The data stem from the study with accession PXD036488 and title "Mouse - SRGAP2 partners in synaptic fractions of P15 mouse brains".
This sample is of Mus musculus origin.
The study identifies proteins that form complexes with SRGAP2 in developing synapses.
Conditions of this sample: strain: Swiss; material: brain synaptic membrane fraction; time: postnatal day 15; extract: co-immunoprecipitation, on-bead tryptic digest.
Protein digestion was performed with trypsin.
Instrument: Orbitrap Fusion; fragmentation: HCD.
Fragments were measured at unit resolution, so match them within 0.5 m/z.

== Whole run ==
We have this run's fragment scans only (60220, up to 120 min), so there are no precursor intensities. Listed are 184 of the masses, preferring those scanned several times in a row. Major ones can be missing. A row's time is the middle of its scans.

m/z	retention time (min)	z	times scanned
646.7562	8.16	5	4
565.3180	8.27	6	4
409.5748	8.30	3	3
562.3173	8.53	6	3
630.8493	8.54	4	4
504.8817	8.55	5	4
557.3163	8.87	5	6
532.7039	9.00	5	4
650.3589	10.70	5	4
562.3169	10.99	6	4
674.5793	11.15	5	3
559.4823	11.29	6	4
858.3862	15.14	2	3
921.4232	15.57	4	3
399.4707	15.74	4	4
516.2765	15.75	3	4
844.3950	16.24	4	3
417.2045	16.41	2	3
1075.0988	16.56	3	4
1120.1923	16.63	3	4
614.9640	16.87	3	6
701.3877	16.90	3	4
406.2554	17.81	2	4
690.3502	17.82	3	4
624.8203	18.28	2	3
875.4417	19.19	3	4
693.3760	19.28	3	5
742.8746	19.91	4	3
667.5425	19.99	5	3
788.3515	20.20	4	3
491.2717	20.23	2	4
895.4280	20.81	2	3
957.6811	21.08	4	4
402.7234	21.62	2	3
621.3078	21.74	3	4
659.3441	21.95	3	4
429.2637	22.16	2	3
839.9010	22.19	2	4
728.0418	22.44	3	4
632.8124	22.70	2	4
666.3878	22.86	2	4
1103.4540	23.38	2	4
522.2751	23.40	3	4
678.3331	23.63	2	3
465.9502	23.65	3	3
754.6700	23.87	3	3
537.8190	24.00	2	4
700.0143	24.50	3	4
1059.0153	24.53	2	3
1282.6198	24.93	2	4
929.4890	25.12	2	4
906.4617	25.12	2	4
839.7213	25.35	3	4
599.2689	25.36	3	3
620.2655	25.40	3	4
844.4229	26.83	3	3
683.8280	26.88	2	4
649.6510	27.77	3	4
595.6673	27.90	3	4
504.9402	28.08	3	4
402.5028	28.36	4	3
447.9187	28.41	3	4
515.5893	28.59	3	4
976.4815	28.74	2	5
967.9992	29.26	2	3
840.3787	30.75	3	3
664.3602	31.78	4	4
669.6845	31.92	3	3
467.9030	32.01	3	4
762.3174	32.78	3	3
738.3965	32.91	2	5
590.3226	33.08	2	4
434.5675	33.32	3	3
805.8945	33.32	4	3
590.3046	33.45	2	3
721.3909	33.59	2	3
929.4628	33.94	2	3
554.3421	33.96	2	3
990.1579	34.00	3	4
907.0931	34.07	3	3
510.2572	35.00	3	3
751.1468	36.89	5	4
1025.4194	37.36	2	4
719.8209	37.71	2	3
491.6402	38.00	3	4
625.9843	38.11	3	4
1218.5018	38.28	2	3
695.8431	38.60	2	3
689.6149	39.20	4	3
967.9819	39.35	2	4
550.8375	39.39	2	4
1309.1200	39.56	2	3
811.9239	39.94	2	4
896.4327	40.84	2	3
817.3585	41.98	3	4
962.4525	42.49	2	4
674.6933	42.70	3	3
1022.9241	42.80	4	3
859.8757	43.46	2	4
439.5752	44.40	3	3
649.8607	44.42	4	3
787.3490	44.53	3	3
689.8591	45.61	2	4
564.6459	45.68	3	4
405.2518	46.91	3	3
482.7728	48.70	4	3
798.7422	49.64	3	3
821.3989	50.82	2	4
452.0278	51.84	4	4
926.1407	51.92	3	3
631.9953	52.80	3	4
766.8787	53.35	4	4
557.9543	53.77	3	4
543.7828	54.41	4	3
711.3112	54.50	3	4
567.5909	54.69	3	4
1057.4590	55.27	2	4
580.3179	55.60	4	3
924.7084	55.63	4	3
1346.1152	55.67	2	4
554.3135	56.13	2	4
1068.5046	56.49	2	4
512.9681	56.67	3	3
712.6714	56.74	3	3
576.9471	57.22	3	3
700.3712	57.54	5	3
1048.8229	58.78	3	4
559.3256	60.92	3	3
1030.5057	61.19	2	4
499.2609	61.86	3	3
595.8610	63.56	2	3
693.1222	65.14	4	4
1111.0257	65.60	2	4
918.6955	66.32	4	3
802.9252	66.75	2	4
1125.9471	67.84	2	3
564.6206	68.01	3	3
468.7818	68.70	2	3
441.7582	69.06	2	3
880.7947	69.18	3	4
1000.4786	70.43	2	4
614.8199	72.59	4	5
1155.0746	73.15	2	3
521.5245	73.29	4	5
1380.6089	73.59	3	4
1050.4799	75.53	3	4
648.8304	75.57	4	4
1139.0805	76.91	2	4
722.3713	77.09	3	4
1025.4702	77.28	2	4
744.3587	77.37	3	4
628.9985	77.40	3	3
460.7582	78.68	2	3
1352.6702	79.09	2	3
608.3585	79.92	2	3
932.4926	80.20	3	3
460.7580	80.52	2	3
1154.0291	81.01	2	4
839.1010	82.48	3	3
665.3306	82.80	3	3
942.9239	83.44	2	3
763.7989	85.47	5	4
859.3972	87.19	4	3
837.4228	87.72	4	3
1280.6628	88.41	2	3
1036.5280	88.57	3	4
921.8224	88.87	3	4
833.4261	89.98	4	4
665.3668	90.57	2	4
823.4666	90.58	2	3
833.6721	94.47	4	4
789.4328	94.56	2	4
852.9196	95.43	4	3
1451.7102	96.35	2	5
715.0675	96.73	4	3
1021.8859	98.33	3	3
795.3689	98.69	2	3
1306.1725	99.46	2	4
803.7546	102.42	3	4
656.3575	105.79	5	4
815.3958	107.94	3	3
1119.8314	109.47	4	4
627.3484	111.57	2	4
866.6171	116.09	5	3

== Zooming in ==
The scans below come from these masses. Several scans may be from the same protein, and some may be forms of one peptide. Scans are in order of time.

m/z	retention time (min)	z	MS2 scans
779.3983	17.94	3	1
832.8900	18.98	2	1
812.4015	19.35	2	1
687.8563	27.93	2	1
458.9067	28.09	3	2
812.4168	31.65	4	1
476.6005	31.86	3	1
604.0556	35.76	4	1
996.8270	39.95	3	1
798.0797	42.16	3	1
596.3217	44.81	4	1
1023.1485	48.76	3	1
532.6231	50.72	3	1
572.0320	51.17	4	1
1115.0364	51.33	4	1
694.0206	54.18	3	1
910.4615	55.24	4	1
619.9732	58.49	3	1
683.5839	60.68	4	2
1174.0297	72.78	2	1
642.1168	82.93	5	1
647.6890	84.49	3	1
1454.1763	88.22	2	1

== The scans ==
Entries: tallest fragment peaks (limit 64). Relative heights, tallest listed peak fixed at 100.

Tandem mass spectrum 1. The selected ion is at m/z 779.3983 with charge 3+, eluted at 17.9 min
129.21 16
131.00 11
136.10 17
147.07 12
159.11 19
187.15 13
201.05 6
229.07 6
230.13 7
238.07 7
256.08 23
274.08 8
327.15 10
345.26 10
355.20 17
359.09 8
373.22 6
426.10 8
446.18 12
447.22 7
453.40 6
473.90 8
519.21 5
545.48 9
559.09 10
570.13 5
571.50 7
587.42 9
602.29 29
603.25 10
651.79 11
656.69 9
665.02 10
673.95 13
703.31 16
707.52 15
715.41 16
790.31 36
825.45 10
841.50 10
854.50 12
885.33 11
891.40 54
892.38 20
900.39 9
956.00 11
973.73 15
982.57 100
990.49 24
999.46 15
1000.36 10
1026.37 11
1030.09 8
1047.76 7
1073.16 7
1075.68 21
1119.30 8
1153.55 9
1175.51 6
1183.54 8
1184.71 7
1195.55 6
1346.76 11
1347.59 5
Explained peaks: 359.09 y3 +PSR, 446.18 y4 +S, 602.29 y6 +GV, 703.31 y7 +T, 790.31 y8 +S, 891.40 y9 +T, 990.49 y10 +V, 1153.55 y11 +Y, 982.57 y19 2+, 1075.68 y21 2+ +SV, 1119.30 y22 2+ +S, 187.15 b2 +VS, 274.08 b3 +S, 373.22 b4 +V, 999.46 b10, 1183.54 b12 +PS, 1346.76 b13 +Y, 673.95 b13 2+, 256.08 b3-H2O, 355.20 b4-H2O, 665.02 b13-H2O 2+, 159.11 a2, 136.10 Imm-Y, 603.25 y6 iso1, 892.38 y9 iso1, 1000.36 b10 iso1, 1184.71 b12 iso1, 1347.59 b13 iso1
Candidate sequences:
1) VSSVPSRAQSPSYVTSTGVSPSR	0.99

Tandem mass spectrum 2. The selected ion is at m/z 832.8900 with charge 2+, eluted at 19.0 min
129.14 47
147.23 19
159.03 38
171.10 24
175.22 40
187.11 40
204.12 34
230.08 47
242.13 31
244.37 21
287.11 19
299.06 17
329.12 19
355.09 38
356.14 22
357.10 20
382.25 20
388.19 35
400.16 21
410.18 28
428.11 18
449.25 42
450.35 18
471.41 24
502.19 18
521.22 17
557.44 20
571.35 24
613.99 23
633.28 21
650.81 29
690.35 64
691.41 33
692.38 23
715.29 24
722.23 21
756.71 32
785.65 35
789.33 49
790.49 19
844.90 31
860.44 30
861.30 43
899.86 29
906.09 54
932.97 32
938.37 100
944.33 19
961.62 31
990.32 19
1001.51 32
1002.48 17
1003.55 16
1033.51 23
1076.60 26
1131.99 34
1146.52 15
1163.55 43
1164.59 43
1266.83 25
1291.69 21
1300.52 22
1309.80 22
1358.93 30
Explained peaks: 147.23 y1 +K, 204.12 y2 +G, 449.25 y5 +GTS, 633.28 y7 +AL, 690.35 y8 +G, 789.33 y9 +V, 860.44 y10 +A, 961.62 y11 +T, 1076.60 y12 +D, 1163.55 y13 +S, 1291.69 y14 +Q, 230.08 b2 +ND, 287.11 b3 +G, 502.19 b5 +SQ, 129.14 y1-H2O, 187.11 y2-NH3, 1146.52 y13-NH3, 571.35 b6-H2O, 691.41 y8 iso1, 790.49 y9 iso1
Candidate sequences:
1) NDGSQSDTAVGALGTSGK	0.99

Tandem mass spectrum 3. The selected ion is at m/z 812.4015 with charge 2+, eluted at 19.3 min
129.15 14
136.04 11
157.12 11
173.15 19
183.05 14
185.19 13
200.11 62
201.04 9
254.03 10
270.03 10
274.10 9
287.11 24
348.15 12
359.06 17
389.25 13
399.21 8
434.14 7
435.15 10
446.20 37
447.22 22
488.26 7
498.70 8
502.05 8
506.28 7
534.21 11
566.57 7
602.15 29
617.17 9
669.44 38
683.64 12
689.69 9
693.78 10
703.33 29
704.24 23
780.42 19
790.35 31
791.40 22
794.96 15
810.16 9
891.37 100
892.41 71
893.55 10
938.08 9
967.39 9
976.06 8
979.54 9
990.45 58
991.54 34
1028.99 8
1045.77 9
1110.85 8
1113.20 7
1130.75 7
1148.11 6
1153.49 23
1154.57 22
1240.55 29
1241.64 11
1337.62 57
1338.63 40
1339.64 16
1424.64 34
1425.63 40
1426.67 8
Relative to scan 1, the neutral mass is about 712.38 Da lighter. Recurring here: that scan's y3, y4, y6, y7, y8, y9, y10 and y11. Moved by the same mass: scan 1's b10 to 287.11 (b3 here).
Explained peaks: 359.06 y3 +PSR, 446.20 y4 +S, 602.15 y6 +GV, 703.33 y7 +T, 790.35 y8 +S, 891.37 y9 +T, 990.45 y10 +V, 1153.49 y11 +Y, 1240.55 y12 +S, 1337.62 y13 +P, 669.44 y13 2+, 1424.64 y14 +S, 200.11 b2 +AQ, 287.11 b3 +S, 157.12 y1-H2O, 183.05 b2-NH3, 270.03 b3-NH3, 617.17 b6-NH3, 136.04 Imm-Y, 892.41 y9 iso1, 991.54 y10 iso1, 1241.64 y12 iso1, 1338.63 y13 iso1
Candidate sequences:
1) AQSPSYVTSTGVSPSR	0.99

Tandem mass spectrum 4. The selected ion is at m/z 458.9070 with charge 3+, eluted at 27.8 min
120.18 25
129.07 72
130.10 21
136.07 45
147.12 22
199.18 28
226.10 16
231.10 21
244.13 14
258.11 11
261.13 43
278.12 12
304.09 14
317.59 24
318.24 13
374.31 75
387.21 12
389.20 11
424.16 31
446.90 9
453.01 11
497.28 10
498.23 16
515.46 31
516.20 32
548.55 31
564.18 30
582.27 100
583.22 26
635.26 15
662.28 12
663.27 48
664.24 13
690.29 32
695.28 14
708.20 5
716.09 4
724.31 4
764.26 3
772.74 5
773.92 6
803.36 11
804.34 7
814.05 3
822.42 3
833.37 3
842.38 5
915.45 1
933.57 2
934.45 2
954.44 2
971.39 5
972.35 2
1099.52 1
Explained peaks: 147.12 y1 +K, 261.13 y2 +N, 424.16 y3 +Y, 582.27 y5 +GT, 695.28 y6 +L, 842.38 y7 +F, 971.39 y8 +E, 1099.52 y9 +K, 129.07 y1-H2O, 244.13 y2-NH3, 258.11 b2-H2O, 387.21 b3-NH3, 516.20 b4-NH3, 662.28 b5-H2O, 833.37 b7-NH3, 934.45 b8-NH3, 822.42 a7, 453.01 precursor-H2O 3+, 120.18 Imm-F, 136.07 Imm-Y, 583.22 y5 iso1, 972.35 y8 iso1
Candidate sequences:
1) QFKEFLGTYNK	0.99

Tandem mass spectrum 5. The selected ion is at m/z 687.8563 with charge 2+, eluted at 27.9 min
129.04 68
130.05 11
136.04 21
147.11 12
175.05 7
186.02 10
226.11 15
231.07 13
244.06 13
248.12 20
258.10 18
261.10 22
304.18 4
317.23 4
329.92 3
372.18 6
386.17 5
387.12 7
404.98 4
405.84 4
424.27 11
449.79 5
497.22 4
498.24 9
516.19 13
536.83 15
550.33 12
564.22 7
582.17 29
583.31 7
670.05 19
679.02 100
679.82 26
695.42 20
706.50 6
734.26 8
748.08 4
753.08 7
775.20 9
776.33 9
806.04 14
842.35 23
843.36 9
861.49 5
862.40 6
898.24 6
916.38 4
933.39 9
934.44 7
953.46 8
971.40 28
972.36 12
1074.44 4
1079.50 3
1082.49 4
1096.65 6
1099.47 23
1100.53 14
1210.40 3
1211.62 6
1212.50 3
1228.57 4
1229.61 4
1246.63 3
Same neutral mass as scan 4, in a different charge state and at about the same time. Recurring here: scan 4's y1, y2, y3, y5, y6, y7, y8 and y9.
Explained peaks: 147.11 y1 +K, 261.10 y2 +N, 424.27 y3 +Y, 582.17 y5 +GT, 695.42 y6 +L, 842.35 y7 +F, 971.40 y8 +E, 1099.47 y9 +K, 550.33 y9 2+, 1246.63 y10 +F, 129.04 y1-H2O, 244.06 y2-NH3, 564.22 y5-H2O, 953.46 y8-H2O, 1082.49 y9-NH3, 1229.61 y10-NH3, 258.10 b2-H2O, 386.17 b3-H2O, 387.12 b3-NH3, 516.19 b4-NH3, 933.39 b8-H2O, 1211.62 b10-NH3, 248.12 a2, 679.02 precursor-H2O 2+, 136.04 Imm-Y, 583.31 y5 iso1, 843.36 y7 iso1, 972.36 y8 iso1, 1100.53 y9 iso1, 1212.50 b10-NH3 iso1
Candidate sequences:
1) QFKEFLGTYNK	0.99

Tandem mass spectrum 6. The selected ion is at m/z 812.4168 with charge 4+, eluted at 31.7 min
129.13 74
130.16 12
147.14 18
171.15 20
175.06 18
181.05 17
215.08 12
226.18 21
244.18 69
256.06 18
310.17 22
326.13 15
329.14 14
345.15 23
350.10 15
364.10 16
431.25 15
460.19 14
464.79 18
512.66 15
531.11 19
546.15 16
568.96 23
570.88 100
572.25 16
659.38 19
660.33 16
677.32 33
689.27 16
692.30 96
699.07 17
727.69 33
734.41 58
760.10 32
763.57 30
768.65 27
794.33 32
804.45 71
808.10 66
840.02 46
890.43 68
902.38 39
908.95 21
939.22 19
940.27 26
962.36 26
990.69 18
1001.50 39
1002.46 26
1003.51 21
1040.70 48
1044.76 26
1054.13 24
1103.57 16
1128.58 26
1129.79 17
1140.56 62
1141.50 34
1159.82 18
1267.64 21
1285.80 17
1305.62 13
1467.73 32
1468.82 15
Explained peaks: 147.14 y1 +K, 244.18 y2 +P, 345.15 y3 +T, 572.25 y5 +QV, 464.79 y8 2+ +LKD, 1140.56 y10 +PD, 1467.73 y13 +PTE, 734.41 y13 2+, 1285.80 y25 2+, 677.32 b6, 902.38 b8 +PQ, 568.96 b10 2+ +PH, 804.45 b16 2+, 840.02 b17 2+ +A, 890.43 b18 2+ +T, 939.22 b19 2+ +P, 1054.13 b21 2+ +TE, 1159.82 b23 2+ +PD, 129.13 y1-H2O, 226.18 y2-H2O, 460.19 b4-NH3, 546.15 b5-H2O, 659.38 b6-H2O, 570.88 y10 2+ or y16 3+, 962.36 y28 3+ or b28-H2O 3+, 808.10 precursor-H2O 4+, 1141.50 y10 iso1, 1468.82 y13 iso1
Candidate sequences:
1) KFSNSIPQPHAGNSAAATPTEPDLKDQVTPK	0.99

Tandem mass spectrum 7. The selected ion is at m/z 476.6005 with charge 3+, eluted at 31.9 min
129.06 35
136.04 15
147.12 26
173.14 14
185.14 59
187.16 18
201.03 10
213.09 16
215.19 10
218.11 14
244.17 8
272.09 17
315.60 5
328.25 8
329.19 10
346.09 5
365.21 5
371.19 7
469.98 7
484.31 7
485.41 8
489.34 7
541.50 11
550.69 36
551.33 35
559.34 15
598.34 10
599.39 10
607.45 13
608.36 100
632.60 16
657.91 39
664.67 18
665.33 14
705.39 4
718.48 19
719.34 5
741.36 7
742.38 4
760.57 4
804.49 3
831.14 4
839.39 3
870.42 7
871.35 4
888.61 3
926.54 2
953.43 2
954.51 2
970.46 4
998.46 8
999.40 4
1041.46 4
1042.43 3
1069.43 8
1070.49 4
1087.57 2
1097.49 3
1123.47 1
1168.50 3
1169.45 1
Explained peaks: 147.12 y1 +K, 218.11 y2 +A, 346.09 y3 +Q, 550.69 y9 2+, 608.36 y10 2+ +D, 657.91 y11 2+ +V, 213.09 b2 +LV, 328.25 b3 +D, 839.39 b7, 953.43 b8 +N, 129.06 y1-H2O, 201.03 y2-NH3, 329.19 y3-NH3, 970.46 y8-NH3, 485.41 y8-H2O 2+, 632.60 b11-H2O 2+, 185.14 a2
Candidate sequences:
1) LVDIRELNEQAK	0.99

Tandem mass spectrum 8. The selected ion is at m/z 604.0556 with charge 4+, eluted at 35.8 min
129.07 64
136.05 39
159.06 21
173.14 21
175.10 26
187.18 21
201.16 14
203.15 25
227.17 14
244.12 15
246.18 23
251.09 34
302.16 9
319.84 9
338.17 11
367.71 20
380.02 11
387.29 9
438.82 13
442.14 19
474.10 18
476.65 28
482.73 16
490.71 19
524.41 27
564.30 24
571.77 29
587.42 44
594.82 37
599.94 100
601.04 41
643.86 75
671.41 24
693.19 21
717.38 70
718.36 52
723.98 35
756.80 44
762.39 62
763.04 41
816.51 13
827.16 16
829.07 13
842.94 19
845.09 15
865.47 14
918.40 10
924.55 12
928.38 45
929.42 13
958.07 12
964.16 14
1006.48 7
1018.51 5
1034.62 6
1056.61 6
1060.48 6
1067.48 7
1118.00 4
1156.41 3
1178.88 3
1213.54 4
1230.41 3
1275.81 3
Explained peaks: 175.10 y1 +R, 438.82 y7 2+, 587.42 y10 2+ +TPV, 643.86 y11 2+ +I, 717.38 y12 2+ +F, 524.41 y13 3+ +H, 842.94 y14 2+ +N, 964.16 y16 2+ +NQ, 762.39 y19 3+ +DGW, 244.12 b2 +KD, 490.71 b8 2+, 564.30 b9 2+ +F, 227.17 b2-NH3, 671.41 b11 2+ or y5-NH3, 599.94 precursor-H2O 4+, 159.06 Imm-W
Candidate sequences:
1) KDGWNQNHFITPVSTLERDR	0.99

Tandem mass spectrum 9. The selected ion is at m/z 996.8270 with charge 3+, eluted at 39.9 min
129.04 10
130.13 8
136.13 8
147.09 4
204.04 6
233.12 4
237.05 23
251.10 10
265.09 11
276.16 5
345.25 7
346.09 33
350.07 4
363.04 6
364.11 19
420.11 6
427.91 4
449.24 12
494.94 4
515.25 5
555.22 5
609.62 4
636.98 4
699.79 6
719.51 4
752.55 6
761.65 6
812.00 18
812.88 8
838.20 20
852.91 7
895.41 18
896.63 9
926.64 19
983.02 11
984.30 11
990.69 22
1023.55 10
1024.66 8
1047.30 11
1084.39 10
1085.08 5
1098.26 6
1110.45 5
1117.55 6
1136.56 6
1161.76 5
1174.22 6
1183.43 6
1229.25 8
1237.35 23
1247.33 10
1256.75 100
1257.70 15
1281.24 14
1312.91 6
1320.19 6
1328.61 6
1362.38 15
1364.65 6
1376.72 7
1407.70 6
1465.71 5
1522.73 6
Explained peaks: 838.20 y7, 895.41 y8 +G, 1023.55 y9 +Q, 1136.56 y10 +L, 1364.65 y12 +VE, 1237.35 y22 2+, 1362.38 y24 2+ +YS, 265.09 b2 +TY, 515.25 b4 +YS, 1117.55 b9, 1328.61 b11 +PN, 926.64 b16 2+, 983.02 b17 2+ +L, 1047.30 b18 2+ +Q, 852.91 b15-H2O 2+, 1174.22 b21-H2O 2+, 237.05 a2, 990.69 precursor-H2O 3+, 136.13 Imm-Y, 1024.66 y9 iso1
Candidate sequences:
1) TYYSPVYRSPNHGTVELQGSQTALYR at M+1	0.95

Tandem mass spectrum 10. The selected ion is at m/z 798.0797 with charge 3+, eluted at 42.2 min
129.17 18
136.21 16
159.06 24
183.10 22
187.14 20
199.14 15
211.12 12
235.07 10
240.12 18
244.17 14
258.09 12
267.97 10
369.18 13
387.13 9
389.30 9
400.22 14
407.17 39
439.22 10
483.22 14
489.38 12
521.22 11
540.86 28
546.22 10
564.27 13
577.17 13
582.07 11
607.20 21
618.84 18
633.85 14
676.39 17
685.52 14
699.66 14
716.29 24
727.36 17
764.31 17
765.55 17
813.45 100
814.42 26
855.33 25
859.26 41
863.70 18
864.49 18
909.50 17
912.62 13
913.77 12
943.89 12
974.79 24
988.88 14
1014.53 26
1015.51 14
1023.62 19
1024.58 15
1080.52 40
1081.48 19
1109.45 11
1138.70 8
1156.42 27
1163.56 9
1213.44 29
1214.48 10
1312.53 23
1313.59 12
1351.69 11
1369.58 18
Explained peaks: 244.17 y2 +PK, 546.22 y5 +SKS, 716.29 y7 +GL, 813.45 y8 +P, 1023.62 y10 +PI, 1080.52 y11 +G, 540.86 y11 2+, 618.84 y13 2+ +GV, 1351.69 y14 +D, 258.09 b2 +RT, 483.22 b4 +PQ, 727.36 b6 +ED, 855.33 b7 +Q, 521.22 b8 2+ +W, 1156.42 b9 +D, 1213.44 b10 +G, 607.20 b10 2+, 1312.53 b11 +V, 1369.58 b12 +G, 685.52 b12 2+, 909.50 y9-NH3, 240.12 b2-H2O, 407.17 y8 2+ or y13-H2O 3+, 676.39 y14 2+ or b12-H2O 2+, 159.06 Imm-W, 814.42 y8 iso1, 1024.58 y10 iso1, 1081.48 y11 iso1, 1214.48 b10 iso1, 1313.59 b11 iso1
Candidate sequences:
1) RTPQEDQWDGVGPIPGLSKSPK	0.99

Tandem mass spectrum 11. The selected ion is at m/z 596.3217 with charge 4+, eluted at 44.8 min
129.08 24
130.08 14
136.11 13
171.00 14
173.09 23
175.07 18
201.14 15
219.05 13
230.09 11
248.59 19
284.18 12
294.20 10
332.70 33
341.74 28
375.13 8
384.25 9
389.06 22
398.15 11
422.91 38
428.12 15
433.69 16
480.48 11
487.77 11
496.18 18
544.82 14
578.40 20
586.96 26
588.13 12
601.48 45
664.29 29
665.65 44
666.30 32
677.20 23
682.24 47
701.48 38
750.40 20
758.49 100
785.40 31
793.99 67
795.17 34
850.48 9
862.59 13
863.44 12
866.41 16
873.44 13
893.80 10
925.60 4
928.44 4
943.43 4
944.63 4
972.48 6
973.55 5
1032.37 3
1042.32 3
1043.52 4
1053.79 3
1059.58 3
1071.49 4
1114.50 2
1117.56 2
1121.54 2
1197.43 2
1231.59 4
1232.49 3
Explained peaks: 175.07 y1 +R, 201.14 y3 2+ +LL, 422.91 y7 2+, 480.48 y8 2+ +D, 544.82 y9 2+ +E, 665.65 y11 2+ +EL, 701.48 y12 2+ +A, 758.49 y13 2+ +N, 793.99 y14 2+ +A, 850.48 y15 2+ +L, 893.80 y16 2+ +S, 943.43 y17 2+ +V, 294.20 b2 +RH, 496.18 b4 +SD, 248.59 b4 2+, 682.24 b6 +VS, 341.74 b6 2+, 398.15 b7 2+ +L, 866.41 b8 +A, 433.69 b8 2+, 384.25 y3-NH3, 1071.49 y9-NH3, 664.29 b6-H2O, 129.08 a1, 601.48 y10 2+ or y5
Candidate sequences:
1) RHSDVSLANAELEDSRISLLR at M+1	0.99

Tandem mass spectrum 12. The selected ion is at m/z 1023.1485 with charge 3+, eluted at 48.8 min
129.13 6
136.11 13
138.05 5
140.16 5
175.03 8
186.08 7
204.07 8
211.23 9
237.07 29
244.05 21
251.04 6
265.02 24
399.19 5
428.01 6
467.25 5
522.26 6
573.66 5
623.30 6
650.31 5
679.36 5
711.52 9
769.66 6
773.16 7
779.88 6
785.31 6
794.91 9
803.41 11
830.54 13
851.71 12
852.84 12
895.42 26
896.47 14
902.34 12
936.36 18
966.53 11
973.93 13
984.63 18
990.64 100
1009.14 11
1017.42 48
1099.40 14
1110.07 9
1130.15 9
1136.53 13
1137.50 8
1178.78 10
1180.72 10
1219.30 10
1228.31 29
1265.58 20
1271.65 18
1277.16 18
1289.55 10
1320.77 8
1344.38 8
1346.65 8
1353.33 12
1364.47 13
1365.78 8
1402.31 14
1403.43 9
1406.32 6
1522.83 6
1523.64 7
Explained peaks: 175.03 y1 +R, 522.26 y4 +ALY, 623.30 y5 +T, 895.42 y8 +GSQ, 1136.53 y10 +LQ, 1265.58 y11 +E, 1522.83 y14 +GTV, 830.54 y15 2+ +H, 936.36 y17 2+ +PN, 1277.16 y22 2+, 1320.77 y23 2+ +S, 1402.31 y24 2+ +Y, 265.02 b2 +TY, 428.01 b3 +Y, 902.34 b15 2+, 966.53 b16 2+ +E, 1365.78 b24 2+, 1346.65 y12-H2O, 1130.15 y20-H3PO4 2+, 1271.65 y23-H3PO4 2+, 1353.33 y24-H3PO4 2+, 1099.40 b9-H3PO4, 803.41 b14-H3PO4 2+, 973.93 b17-H3PO4 2+, 1110.07 b20-H3PO4 2+, 237.07 a2, 1228.31 y22-H3PO4 2+ or y21 2+, 990.64 precursor-H3PO4 3+, 1017.42 precursor-H2O 3+, 136.11 Imm-Y, 896.47 y8 iso1, 1137.50 y10 iso1
Candidate sequences:
1) TYYSPVYRS[+79.9663]PNHGTVELQGSQTALYR	0.98

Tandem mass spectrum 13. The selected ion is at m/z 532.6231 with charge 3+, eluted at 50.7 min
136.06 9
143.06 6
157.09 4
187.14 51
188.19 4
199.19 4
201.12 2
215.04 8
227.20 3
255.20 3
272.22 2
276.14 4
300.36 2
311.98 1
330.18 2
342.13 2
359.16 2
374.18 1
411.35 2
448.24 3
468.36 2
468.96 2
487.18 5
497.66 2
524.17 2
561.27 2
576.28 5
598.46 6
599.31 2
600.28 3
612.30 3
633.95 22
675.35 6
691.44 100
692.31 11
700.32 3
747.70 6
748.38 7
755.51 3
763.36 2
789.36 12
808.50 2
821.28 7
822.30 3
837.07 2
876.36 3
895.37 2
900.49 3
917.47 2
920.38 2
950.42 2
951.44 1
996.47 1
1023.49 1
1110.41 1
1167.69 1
Explained peaks: 359.16 y3 +SPR, 487.18 y4 +Q, 600.28 y5 +L, 763.36 y6 +Y, 876.36 y7 +L, 598.46 y9 2+ +YR, 633.95 y10 2+ +A, 691.44 y11 2+ +D, 215.04 b2 +TL, 330.18 b3 +D, 996.47 b8, 157.09 y1-H2O, 342.13 y3-NH3, 187.14 a2, 136.06 Imm-Y
Candidate sequences:
1) TLDAYRLYLQSPR	0.99

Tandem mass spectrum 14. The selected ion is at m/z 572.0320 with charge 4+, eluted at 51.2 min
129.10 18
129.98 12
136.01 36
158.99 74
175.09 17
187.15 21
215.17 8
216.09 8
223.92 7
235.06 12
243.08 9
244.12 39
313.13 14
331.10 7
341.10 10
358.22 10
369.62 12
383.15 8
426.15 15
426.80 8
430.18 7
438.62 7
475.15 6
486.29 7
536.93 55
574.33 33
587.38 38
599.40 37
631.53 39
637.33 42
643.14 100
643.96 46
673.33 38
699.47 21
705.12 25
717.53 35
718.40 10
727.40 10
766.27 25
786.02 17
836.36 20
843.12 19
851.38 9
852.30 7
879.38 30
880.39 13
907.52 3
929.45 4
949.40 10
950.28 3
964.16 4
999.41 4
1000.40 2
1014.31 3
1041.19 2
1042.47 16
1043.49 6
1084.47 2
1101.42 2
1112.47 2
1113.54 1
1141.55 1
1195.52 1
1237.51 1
Against scan 8, the neutral mass is about 128.09 Da lighter. The peaks in common include that scan's y1, y7 2+, y10 2+, y12 2+, y14 2+ and y16 2+. Moved by the same mass, divided by the ion's charge: that scan's b8 2+ to 426.80 (b7 2+ here).
Explained peaks: 175.09 y1 +R, 223.92 y3 2+ +RD, 438.62 y7 2+, 536.93 y9 2+ +PV, 587.38 y10 2+ +T, 717.53 y12 2+ +FI, 786.02 y13 2+ +H, 843.12 y14 2+ +N, 964.16 y16 2+ +NQ, 643.14 y16 3+, 426.80 b7 2+, 999.41 b8 +F, 1112.47 b9 +I, 341.10 b3-H2O, 331.10 a3, 358.22 y9 3+ or b6 2+, 705.12 y17 3+ or b12 2+, 158.99 Imm-W, 1000.40 b8 iso1, 1113.54 b9 iso1
Candidate sequences:
1) DGWNQNHFITPVSTLERDR	0.99

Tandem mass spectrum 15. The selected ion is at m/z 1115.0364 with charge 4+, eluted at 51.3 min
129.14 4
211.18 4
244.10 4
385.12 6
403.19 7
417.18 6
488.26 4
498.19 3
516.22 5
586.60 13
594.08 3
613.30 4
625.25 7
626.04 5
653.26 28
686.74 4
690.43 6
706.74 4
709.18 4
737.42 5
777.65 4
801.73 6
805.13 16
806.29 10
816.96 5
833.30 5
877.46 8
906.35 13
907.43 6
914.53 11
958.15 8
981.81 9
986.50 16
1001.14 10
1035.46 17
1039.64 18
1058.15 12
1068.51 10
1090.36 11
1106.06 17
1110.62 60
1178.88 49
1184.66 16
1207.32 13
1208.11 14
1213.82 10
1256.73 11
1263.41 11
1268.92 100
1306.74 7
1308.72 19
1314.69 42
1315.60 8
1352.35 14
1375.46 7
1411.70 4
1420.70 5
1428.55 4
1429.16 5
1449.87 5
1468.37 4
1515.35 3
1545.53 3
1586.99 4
Explained peaks: 690.43 y7, 906.35 y9 +SE, 1035.46 y10 +E, 586.60 y11 2+ +H, 686.74 y13 2+ +SL, 737.42 y14 2+ +T, 914.53 y17 2+ +PEQ, 958.15 y18 2+ +S, 1039.64 y19 2+ +Y, 1352.35 y25 2+, 1545.53 y28 2+ +RTE, 1068.51 y29 3+ +I, 1106.06 y30 3+ +L, 1268.92 y34 3+, 403.19 b4, 516.22 b5 +I, 653.26 b6 +H, 1058.15 b28 3+, 244.10 y2-H2O, 385.12 b4-H2O, 498.19 b5-H2O, 488.26 a5, 625.25 a6, 1314.69 y35 3+ or b23 2+, 1110.62 precursor-H2O 4+, 907.43 y9 iso1
Candidate sequences:
1) VSDTIHPNNYLIRTEPEQGTLYSPEQTSLHESEGSLGNSR at M+1	0.45
2) VSDTIHPNNYLIRTEPEQ[+0.9840]GTLYSPEQTSLHESEGSLGNSR	0.20
3) VSDTIHPN[+0.9840]NYLIRTEPEQGTLYSPEQTSLHESEGSLGNSR	0.10
4) VSDTIHPNN[+0.9840]YLIRTEPEQGTLYSPEQTSLHESEGSLGNSR	0.10
5) anything else	0.15

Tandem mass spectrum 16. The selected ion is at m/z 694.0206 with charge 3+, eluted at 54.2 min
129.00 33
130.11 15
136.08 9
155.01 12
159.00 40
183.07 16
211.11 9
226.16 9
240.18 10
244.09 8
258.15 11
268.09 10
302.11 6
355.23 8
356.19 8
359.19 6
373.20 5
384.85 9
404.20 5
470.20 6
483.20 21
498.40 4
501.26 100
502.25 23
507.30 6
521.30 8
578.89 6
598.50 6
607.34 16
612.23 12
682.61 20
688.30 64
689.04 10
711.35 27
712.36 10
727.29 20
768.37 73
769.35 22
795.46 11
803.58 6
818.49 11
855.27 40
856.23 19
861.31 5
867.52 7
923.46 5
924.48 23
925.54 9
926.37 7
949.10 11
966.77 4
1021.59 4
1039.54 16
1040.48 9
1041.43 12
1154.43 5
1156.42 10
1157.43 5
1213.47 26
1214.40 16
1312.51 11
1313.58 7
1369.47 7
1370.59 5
Against scan 10, this peptide measures about 312.18 Da lighter. Recurring here: that scan's b6, b7, b8 2+, b9, b10, b10 2+, b11 and b12. Moved by the same mass, divided by the ion's charge: scan 10's y7 to 404.20 (y4 here), y8 to 501.26 (y5 here), y10 to 711.35 (y7 here), y11 to 768.37 (y8 here), y11 2+ to 384.85 (y8 2+ here).
Explained peaks: 404.20 y4, 501.26 y5 +P, 711.35 y7 +PI, 356.19 y7 2+, 768.37 y8 +G, 384.85 y8 2+, 924.48 y10 +GV, 1039.54 y11 +D, 258.15 b2 +RT, 355.23 b3 +P, 483.20 b4 +Q, 612.23 b5 +E, 727.29 b6 +D, 855.27 b7 +Q, 1041.43 b8 +W, 521.30 b8 2+, 1156.42 b9 +D, 578.89 b9 2+, 1213.47 b10 +G, 607.34 b10 2+, 1312.51 b11 +V, 1369.47 b12 +G, 1021.59 y11-H2O, 240.18 b2-H2O, 129.00 y1-H2O or a1, 688.30 precursor-H2O 3+, 159.00 Imm-W, 502.25 y5 iso1, 712.36 y7 iso1, 769.35 y8 iso1, 856.23 b7 iso1, 925.54 y10 iso1, 1040.48 y11 iso1, 1157.43 b9 iso1, 1214.40 b10 iso1, 1313.58 b11 iso1, 1370.59 b12 iso1
Candidate sequences:
1) RTPQEDQWDGVGPIPGLSK	0.99

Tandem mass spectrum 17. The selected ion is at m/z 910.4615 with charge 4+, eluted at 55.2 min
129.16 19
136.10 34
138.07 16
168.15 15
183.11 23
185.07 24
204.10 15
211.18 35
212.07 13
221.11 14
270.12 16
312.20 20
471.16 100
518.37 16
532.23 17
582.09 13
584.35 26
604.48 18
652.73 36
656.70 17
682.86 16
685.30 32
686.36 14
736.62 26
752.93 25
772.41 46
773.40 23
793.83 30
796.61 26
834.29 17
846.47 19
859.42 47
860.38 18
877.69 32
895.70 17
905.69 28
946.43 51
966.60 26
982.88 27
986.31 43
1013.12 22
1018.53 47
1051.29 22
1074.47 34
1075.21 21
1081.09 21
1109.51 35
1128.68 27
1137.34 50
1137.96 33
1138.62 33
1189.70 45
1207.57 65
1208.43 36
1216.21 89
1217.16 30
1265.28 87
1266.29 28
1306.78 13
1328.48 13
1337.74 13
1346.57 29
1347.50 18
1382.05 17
Explained peaks: 471.16 y4, 584.35 y5 +L, 685.30 y6 +T, 946.43 y9 +SSS, 1109.51 y10 +Y, 1074.47 y20 2+, 1216.21 y23 2+ +PSV, 532.23 b11 2+, 1207.57 b13 +GS, 604.48 b13 2+, 652.73 b14 2+ +P, 1137.34 b23 2+, 1265.28 b26 2+ +PSA, 1128.68 b23-H2O 2+, 1337.74 b27-H2O 2+, 772.41 y7 or b8, 796.61 b17 2+ or y15 2+, 859.42 y8 or b9, 966.60 y18 2+ or b20-H2O 2+, 1346.57 b27 2+ or y13-H2O, 905.69 precursor-H2O 4+, 136.10 Imm-Y, 686.36 y6 iso1, 1208.43 b13 iso1
Candidate sequences:
1) GSLRTSLGSGFGSPSVTDSRPLNPSAYSSSTLPAQR at M+1	0.90

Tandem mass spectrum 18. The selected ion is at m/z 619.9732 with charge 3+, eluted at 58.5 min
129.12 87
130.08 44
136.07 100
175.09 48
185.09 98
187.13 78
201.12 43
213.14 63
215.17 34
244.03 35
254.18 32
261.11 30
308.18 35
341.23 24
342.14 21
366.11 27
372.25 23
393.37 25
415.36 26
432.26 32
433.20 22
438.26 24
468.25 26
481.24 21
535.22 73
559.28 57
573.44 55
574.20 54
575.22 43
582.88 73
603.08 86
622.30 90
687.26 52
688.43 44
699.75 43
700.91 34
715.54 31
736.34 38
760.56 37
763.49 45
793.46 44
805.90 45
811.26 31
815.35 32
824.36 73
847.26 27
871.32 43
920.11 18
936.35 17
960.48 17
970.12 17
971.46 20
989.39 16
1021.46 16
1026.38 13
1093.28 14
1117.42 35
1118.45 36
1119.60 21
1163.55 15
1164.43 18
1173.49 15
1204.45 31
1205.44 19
Explained peaks: 175.09 y1 +R, 432.26 y9 2+, 960.48 y10 +P, 481.24 y10 2+, 622.30 y13 2+ +PAD, 687.26 y14 2+ +E, 715.54 y15 2+ +G, 215.17 b4 2+, 308.18 b6 2+ +GE, 254.18 y2-H2O, 468.25 b5-H2O
Candidate sequences:
1) KGDKGEPADPGPPGEPGPR	0.99

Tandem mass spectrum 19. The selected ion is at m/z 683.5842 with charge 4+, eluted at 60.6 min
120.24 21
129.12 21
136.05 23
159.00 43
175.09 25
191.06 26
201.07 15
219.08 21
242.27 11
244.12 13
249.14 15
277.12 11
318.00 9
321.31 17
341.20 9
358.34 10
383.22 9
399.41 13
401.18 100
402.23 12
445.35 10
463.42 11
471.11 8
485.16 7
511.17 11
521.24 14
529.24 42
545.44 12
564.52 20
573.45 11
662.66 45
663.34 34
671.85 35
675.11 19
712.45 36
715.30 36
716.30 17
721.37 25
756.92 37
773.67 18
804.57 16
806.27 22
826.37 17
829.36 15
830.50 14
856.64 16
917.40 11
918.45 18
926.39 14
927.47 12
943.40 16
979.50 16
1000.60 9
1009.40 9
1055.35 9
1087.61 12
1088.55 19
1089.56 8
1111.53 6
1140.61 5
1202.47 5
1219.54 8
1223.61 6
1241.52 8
Explained peaks: 175.09 y1 +R, 401.18 y3 +PE, 529.24 y4 +Q, 715.30 y5 +W, 358.34 y5 2+, 829.36 y6 +N, 943.40 y7 +N, 1219.54 y9 +FE, 219.08 b2 +AF, 318.00 b3 +V, 399.41 b7 2+, 521.24 b9 2+ +ED, 1241.52 b11 +SI, 671.85 b12 2+ +T, 721.37 b13 2+ +V, 756.92 b14 2+ +A, 383.22 y3-H2O, 1202.47 y9-NH3, 1111.53 b10-NH3, 1223.61 b11-H2O, 712.45 b13-H2O 2+, 191.06 a2, 201.07 b2-H2O or y3 2+, 926.39 b8 or y7-NH3, 159.00 Imm-W, 402.23 y3 iso1, 716.30 y5 iso1
Candidate sequences:
1) AFVKDVHEDSITVAFENNWQPER	0.99

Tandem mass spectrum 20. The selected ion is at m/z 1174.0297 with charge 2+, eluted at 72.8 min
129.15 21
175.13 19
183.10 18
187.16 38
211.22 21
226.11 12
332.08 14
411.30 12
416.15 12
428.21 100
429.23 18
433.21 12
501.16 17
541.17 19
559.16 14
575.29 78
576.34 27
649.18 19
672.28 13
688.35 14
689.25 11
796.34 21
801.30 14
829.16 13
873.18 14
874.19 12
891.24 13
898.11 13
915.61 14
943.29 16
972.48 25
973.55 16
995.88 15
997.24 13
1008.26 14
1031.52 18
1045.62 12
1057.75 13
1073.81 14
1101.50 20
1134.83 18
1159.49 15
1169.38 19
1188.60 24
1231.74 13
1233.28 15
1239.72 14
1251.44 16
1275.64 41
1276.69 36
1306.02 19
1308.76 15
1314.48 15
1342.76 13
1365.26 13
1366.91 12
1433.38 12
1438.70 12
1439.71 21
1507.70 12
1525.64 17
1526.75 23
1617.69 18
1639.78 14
Explained peaks: 175.13 y1 +R, 428.21 y4 +PGV, 575.29 y5 +F, 688.35 y6 +I, 915.61 y8 +NL, 972.48 y9 +G, 1101.50 y10 +E, 1188.60 y11 +S, 1275.64 y12 +S, 1438.70 y13 +Y, 1525.64 y14 +S, 1639.78 y15 +N, 433.21 b4, 1159.49 b11, 1507.70 y14-H2O, 559.16 b6-H2O, 891.24 b9-H2O, 429.23 y4 iso1, 576.34 y5 iso1, 973.55 y9 iso1, 1276.69 y12 iso1
Candidate sequences:
1) ESTDGSMNSYSSEGNLIFPGVR	0.99

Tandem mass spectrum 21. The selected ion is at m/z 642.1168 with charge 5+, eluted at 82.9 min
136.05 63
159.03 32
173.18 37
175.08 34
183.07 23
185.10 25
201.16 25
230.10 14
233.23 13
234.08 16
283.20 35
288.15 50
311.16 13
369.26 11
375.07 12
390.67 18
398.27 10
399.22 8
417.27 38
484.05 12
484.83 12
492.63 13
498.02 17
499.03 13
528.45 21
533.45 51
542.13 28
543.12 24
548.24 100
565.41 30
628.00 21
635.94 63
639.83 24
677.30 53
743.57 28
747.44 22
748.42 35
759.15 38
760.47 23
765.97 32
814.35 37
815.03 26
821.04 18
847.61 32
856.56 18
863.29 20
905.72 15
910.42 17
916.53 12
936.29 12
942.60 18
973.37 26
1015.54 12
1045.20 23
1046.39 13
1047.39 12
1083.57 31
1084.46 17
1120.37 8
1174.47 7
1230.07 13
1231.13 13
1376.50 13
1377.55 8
Explained peaks: 175.08 y1 +R, 288.15 y2 +L, 417.27 y3 +E, 548.24 y4 +M, 677.30 y5 +E, 748.42 y6 +A, 863.29 y7 +D, 1083.57 b9, 1230.07 b20 2+, 230.10 a2, 542.13 b4 or b9 2+, 159.03 Imm-W, 1084.46 b9 iso1
Candidate sequences:
1) QEKRPLFLAPDFDRWLDESDAEMELR	0.90

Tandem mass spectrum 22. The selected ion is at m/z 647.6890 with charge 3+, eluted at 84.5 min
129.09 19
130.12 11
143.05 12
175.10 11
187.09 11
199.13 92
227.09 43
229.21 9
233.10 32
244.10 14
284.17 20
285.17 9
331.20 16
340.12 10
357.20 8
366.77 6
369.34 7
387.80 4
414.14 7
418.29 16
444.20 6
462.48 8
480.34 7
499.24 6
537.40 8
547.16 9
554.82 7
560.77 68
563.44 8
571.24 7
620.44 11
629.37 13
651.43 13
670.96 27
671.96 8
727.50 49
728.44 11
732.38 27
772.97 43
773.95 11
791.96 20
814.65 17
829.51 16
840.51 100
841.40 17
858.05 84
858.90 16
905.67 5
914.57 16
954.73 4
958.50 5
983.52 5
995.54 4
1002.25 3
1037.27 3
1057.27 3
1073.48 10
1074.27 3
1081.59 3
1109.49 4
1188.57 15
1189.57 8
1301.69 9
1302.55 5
Explained peaks: 331.20 y3 +PSK, 418.29 y4 +S, 547.16 y5 +E, 732.38 y7 +GK, 366.77 y7 2+, 958.50 y9 +LL, 1073.48 y10 +D, 537.40 y10 2+, 1188.57 y11 +D, 1301.69 y12 +L, 651.43 y12 2+, 772.97 y14 2+ +NE, 829.51 y15 2+ +L, 858.05 y16 2+ +G, 914.57 y17 2+ +L, 227.09 b2 +LL, 284.17 b3 +G, 983.52 b9, 129.09 y1-H2O, 905.67 y17-H2O 2+, 199.13 a2, 369.34 a4, 840.51 a8, 1189.57 y11 iso1, 1302.55 y12 iso1
Candidate sequences:
1) LLGLNELDDLLGKESPSK	0.99

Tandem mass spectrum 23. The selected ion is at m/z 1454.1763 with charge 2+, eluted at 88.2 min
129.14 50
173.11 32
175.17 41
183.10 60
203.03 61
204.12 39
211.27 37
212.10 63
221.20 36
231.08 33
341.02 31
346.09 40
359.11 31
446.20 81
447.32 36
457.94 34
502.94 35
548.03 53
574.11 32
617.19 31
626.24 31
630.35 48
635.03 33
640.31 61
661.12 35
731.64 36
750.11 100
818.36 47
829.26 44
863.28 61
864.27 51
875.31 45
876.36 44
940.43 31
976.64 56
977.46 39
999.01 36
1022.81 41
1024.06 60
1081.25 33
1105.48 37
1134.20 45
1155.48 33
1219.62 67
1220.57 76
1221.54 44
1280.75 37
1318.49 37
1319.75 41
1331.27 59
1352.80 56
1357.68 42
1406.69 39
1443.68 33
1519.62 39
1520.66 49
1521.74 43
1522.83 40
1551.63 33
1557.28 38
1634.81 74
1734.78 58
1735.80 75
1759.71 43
Explained peaks: 175.17 y1 +R, 359.11 y3 +IA, 446.20 y4 +S, 630.35 y6 +AL, 818.36 y8 +ST, 875.31 y9 +G, 1105.48 y11 +ET, 1219.62 y12 +N, 1318.49 y13 +V, 1520.66 y15 +DS, 1734.78 y17 +TL, 203.03 b2 +SD, 635.03 b6, 750.11 b7 +D, 863.28 b8 +L, 1521.74 y15 iso1, 1735.80 y17 iso1
Candidate sequences:
1) SDSDDDDLPNVTLDSVNETGSTALSIAR	0.99

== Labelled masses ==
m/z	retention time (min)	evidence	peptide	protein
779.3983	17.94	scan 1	VSSVPSRAQSPSYVTSTGVSPSR	Pkp4
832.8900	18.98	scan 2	NDGSQSDTAVGALGTSGK	Rims2
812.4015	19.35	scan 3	AQSPSYVTSTGVSPSR	Pkp4
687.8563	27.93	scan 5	QFKEFLGTYNK	Timm9
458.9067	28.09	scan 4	QFKEFLGTYNK	Timm9
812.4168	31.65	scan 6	KFSNSIPQPHAGNSAAATPTEPDLKDQVTPK	Nop2
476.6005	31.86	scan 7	LVDIRELNEQAK	Bltp1
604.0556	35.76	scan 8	KDGWNQNHFITPVSTLERDR	Pkp4
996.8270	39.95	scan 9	TYYSPVYRSPNHGTVELQGSQTALYR at M+1	Pkp4
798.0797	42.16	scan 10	RTPQEDQWDGVGPIPGLSKSPK	Pkp4
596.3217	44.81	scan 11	RHSDVSLANAELEDSRISLLR at M+1	Rims2
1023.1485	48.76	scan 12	TYYSPVYRS[+79.9663]PNHGTVELQGSQTALYR	Pkp4
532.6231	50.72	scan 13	TLDAYRLYLQSPR	Pkp4
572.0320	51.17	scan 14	DGWNQNHFITPVSTLERDR	Pkp4
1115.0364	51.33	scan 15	VSDTIHPNNYLIRTEPEQGTLYSPEQTSLHESEGSLGNSR at M+1 (modification uncertain)	Pkp4
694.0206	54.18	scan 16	RTPQEDQWDGVGPIPGLSK	Pkp4
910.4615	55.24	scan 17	GSLRTSLGSGFGSPSVTDSRPLNPSAYSSSTLPAQR at M+1	Pkp4
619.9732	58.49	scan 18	KGDKGEPADPGPPGEPGPR	Col6a2
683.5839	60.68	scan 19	AFVKDVHEDSITVAFENNWQPER	Fmr1
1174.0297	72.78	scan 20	ESTDGSMNSYSSEGNLIFPGVR	Rims2
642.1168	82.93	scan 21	QEKRPLFLAPDFDRWLDESDAEMELR	Hacd3
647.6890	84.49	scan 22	LLGLNELDDLLGKESPSK	Pkp4
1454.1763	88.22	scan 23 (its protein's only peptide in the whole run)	SDSDDDDLPNVTLDSVNETGSTALSIAR	Klf12 (rests on one peptide)

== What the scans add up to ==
- Scans 1, 3, 8, 9, 10, 12, 13, 14, 15, 16, 17 and 22: 11 peptides of Plakophilin-4 (Pkp4, Q68FH0). These scans cover residues 105-144, 211-269, 418-443, 761-778, 794-815, 1002-1021 and 1123-1135 of its 1190 residues.
- Scans 2, 11 and 20: 3 peptides of Regulating synaptic membrane exocytosis protein 2 (Rims2, Q9EQZ7). These scans cover residues 407-427, 1246-1263 and 1326-1347 of its 1530 residues.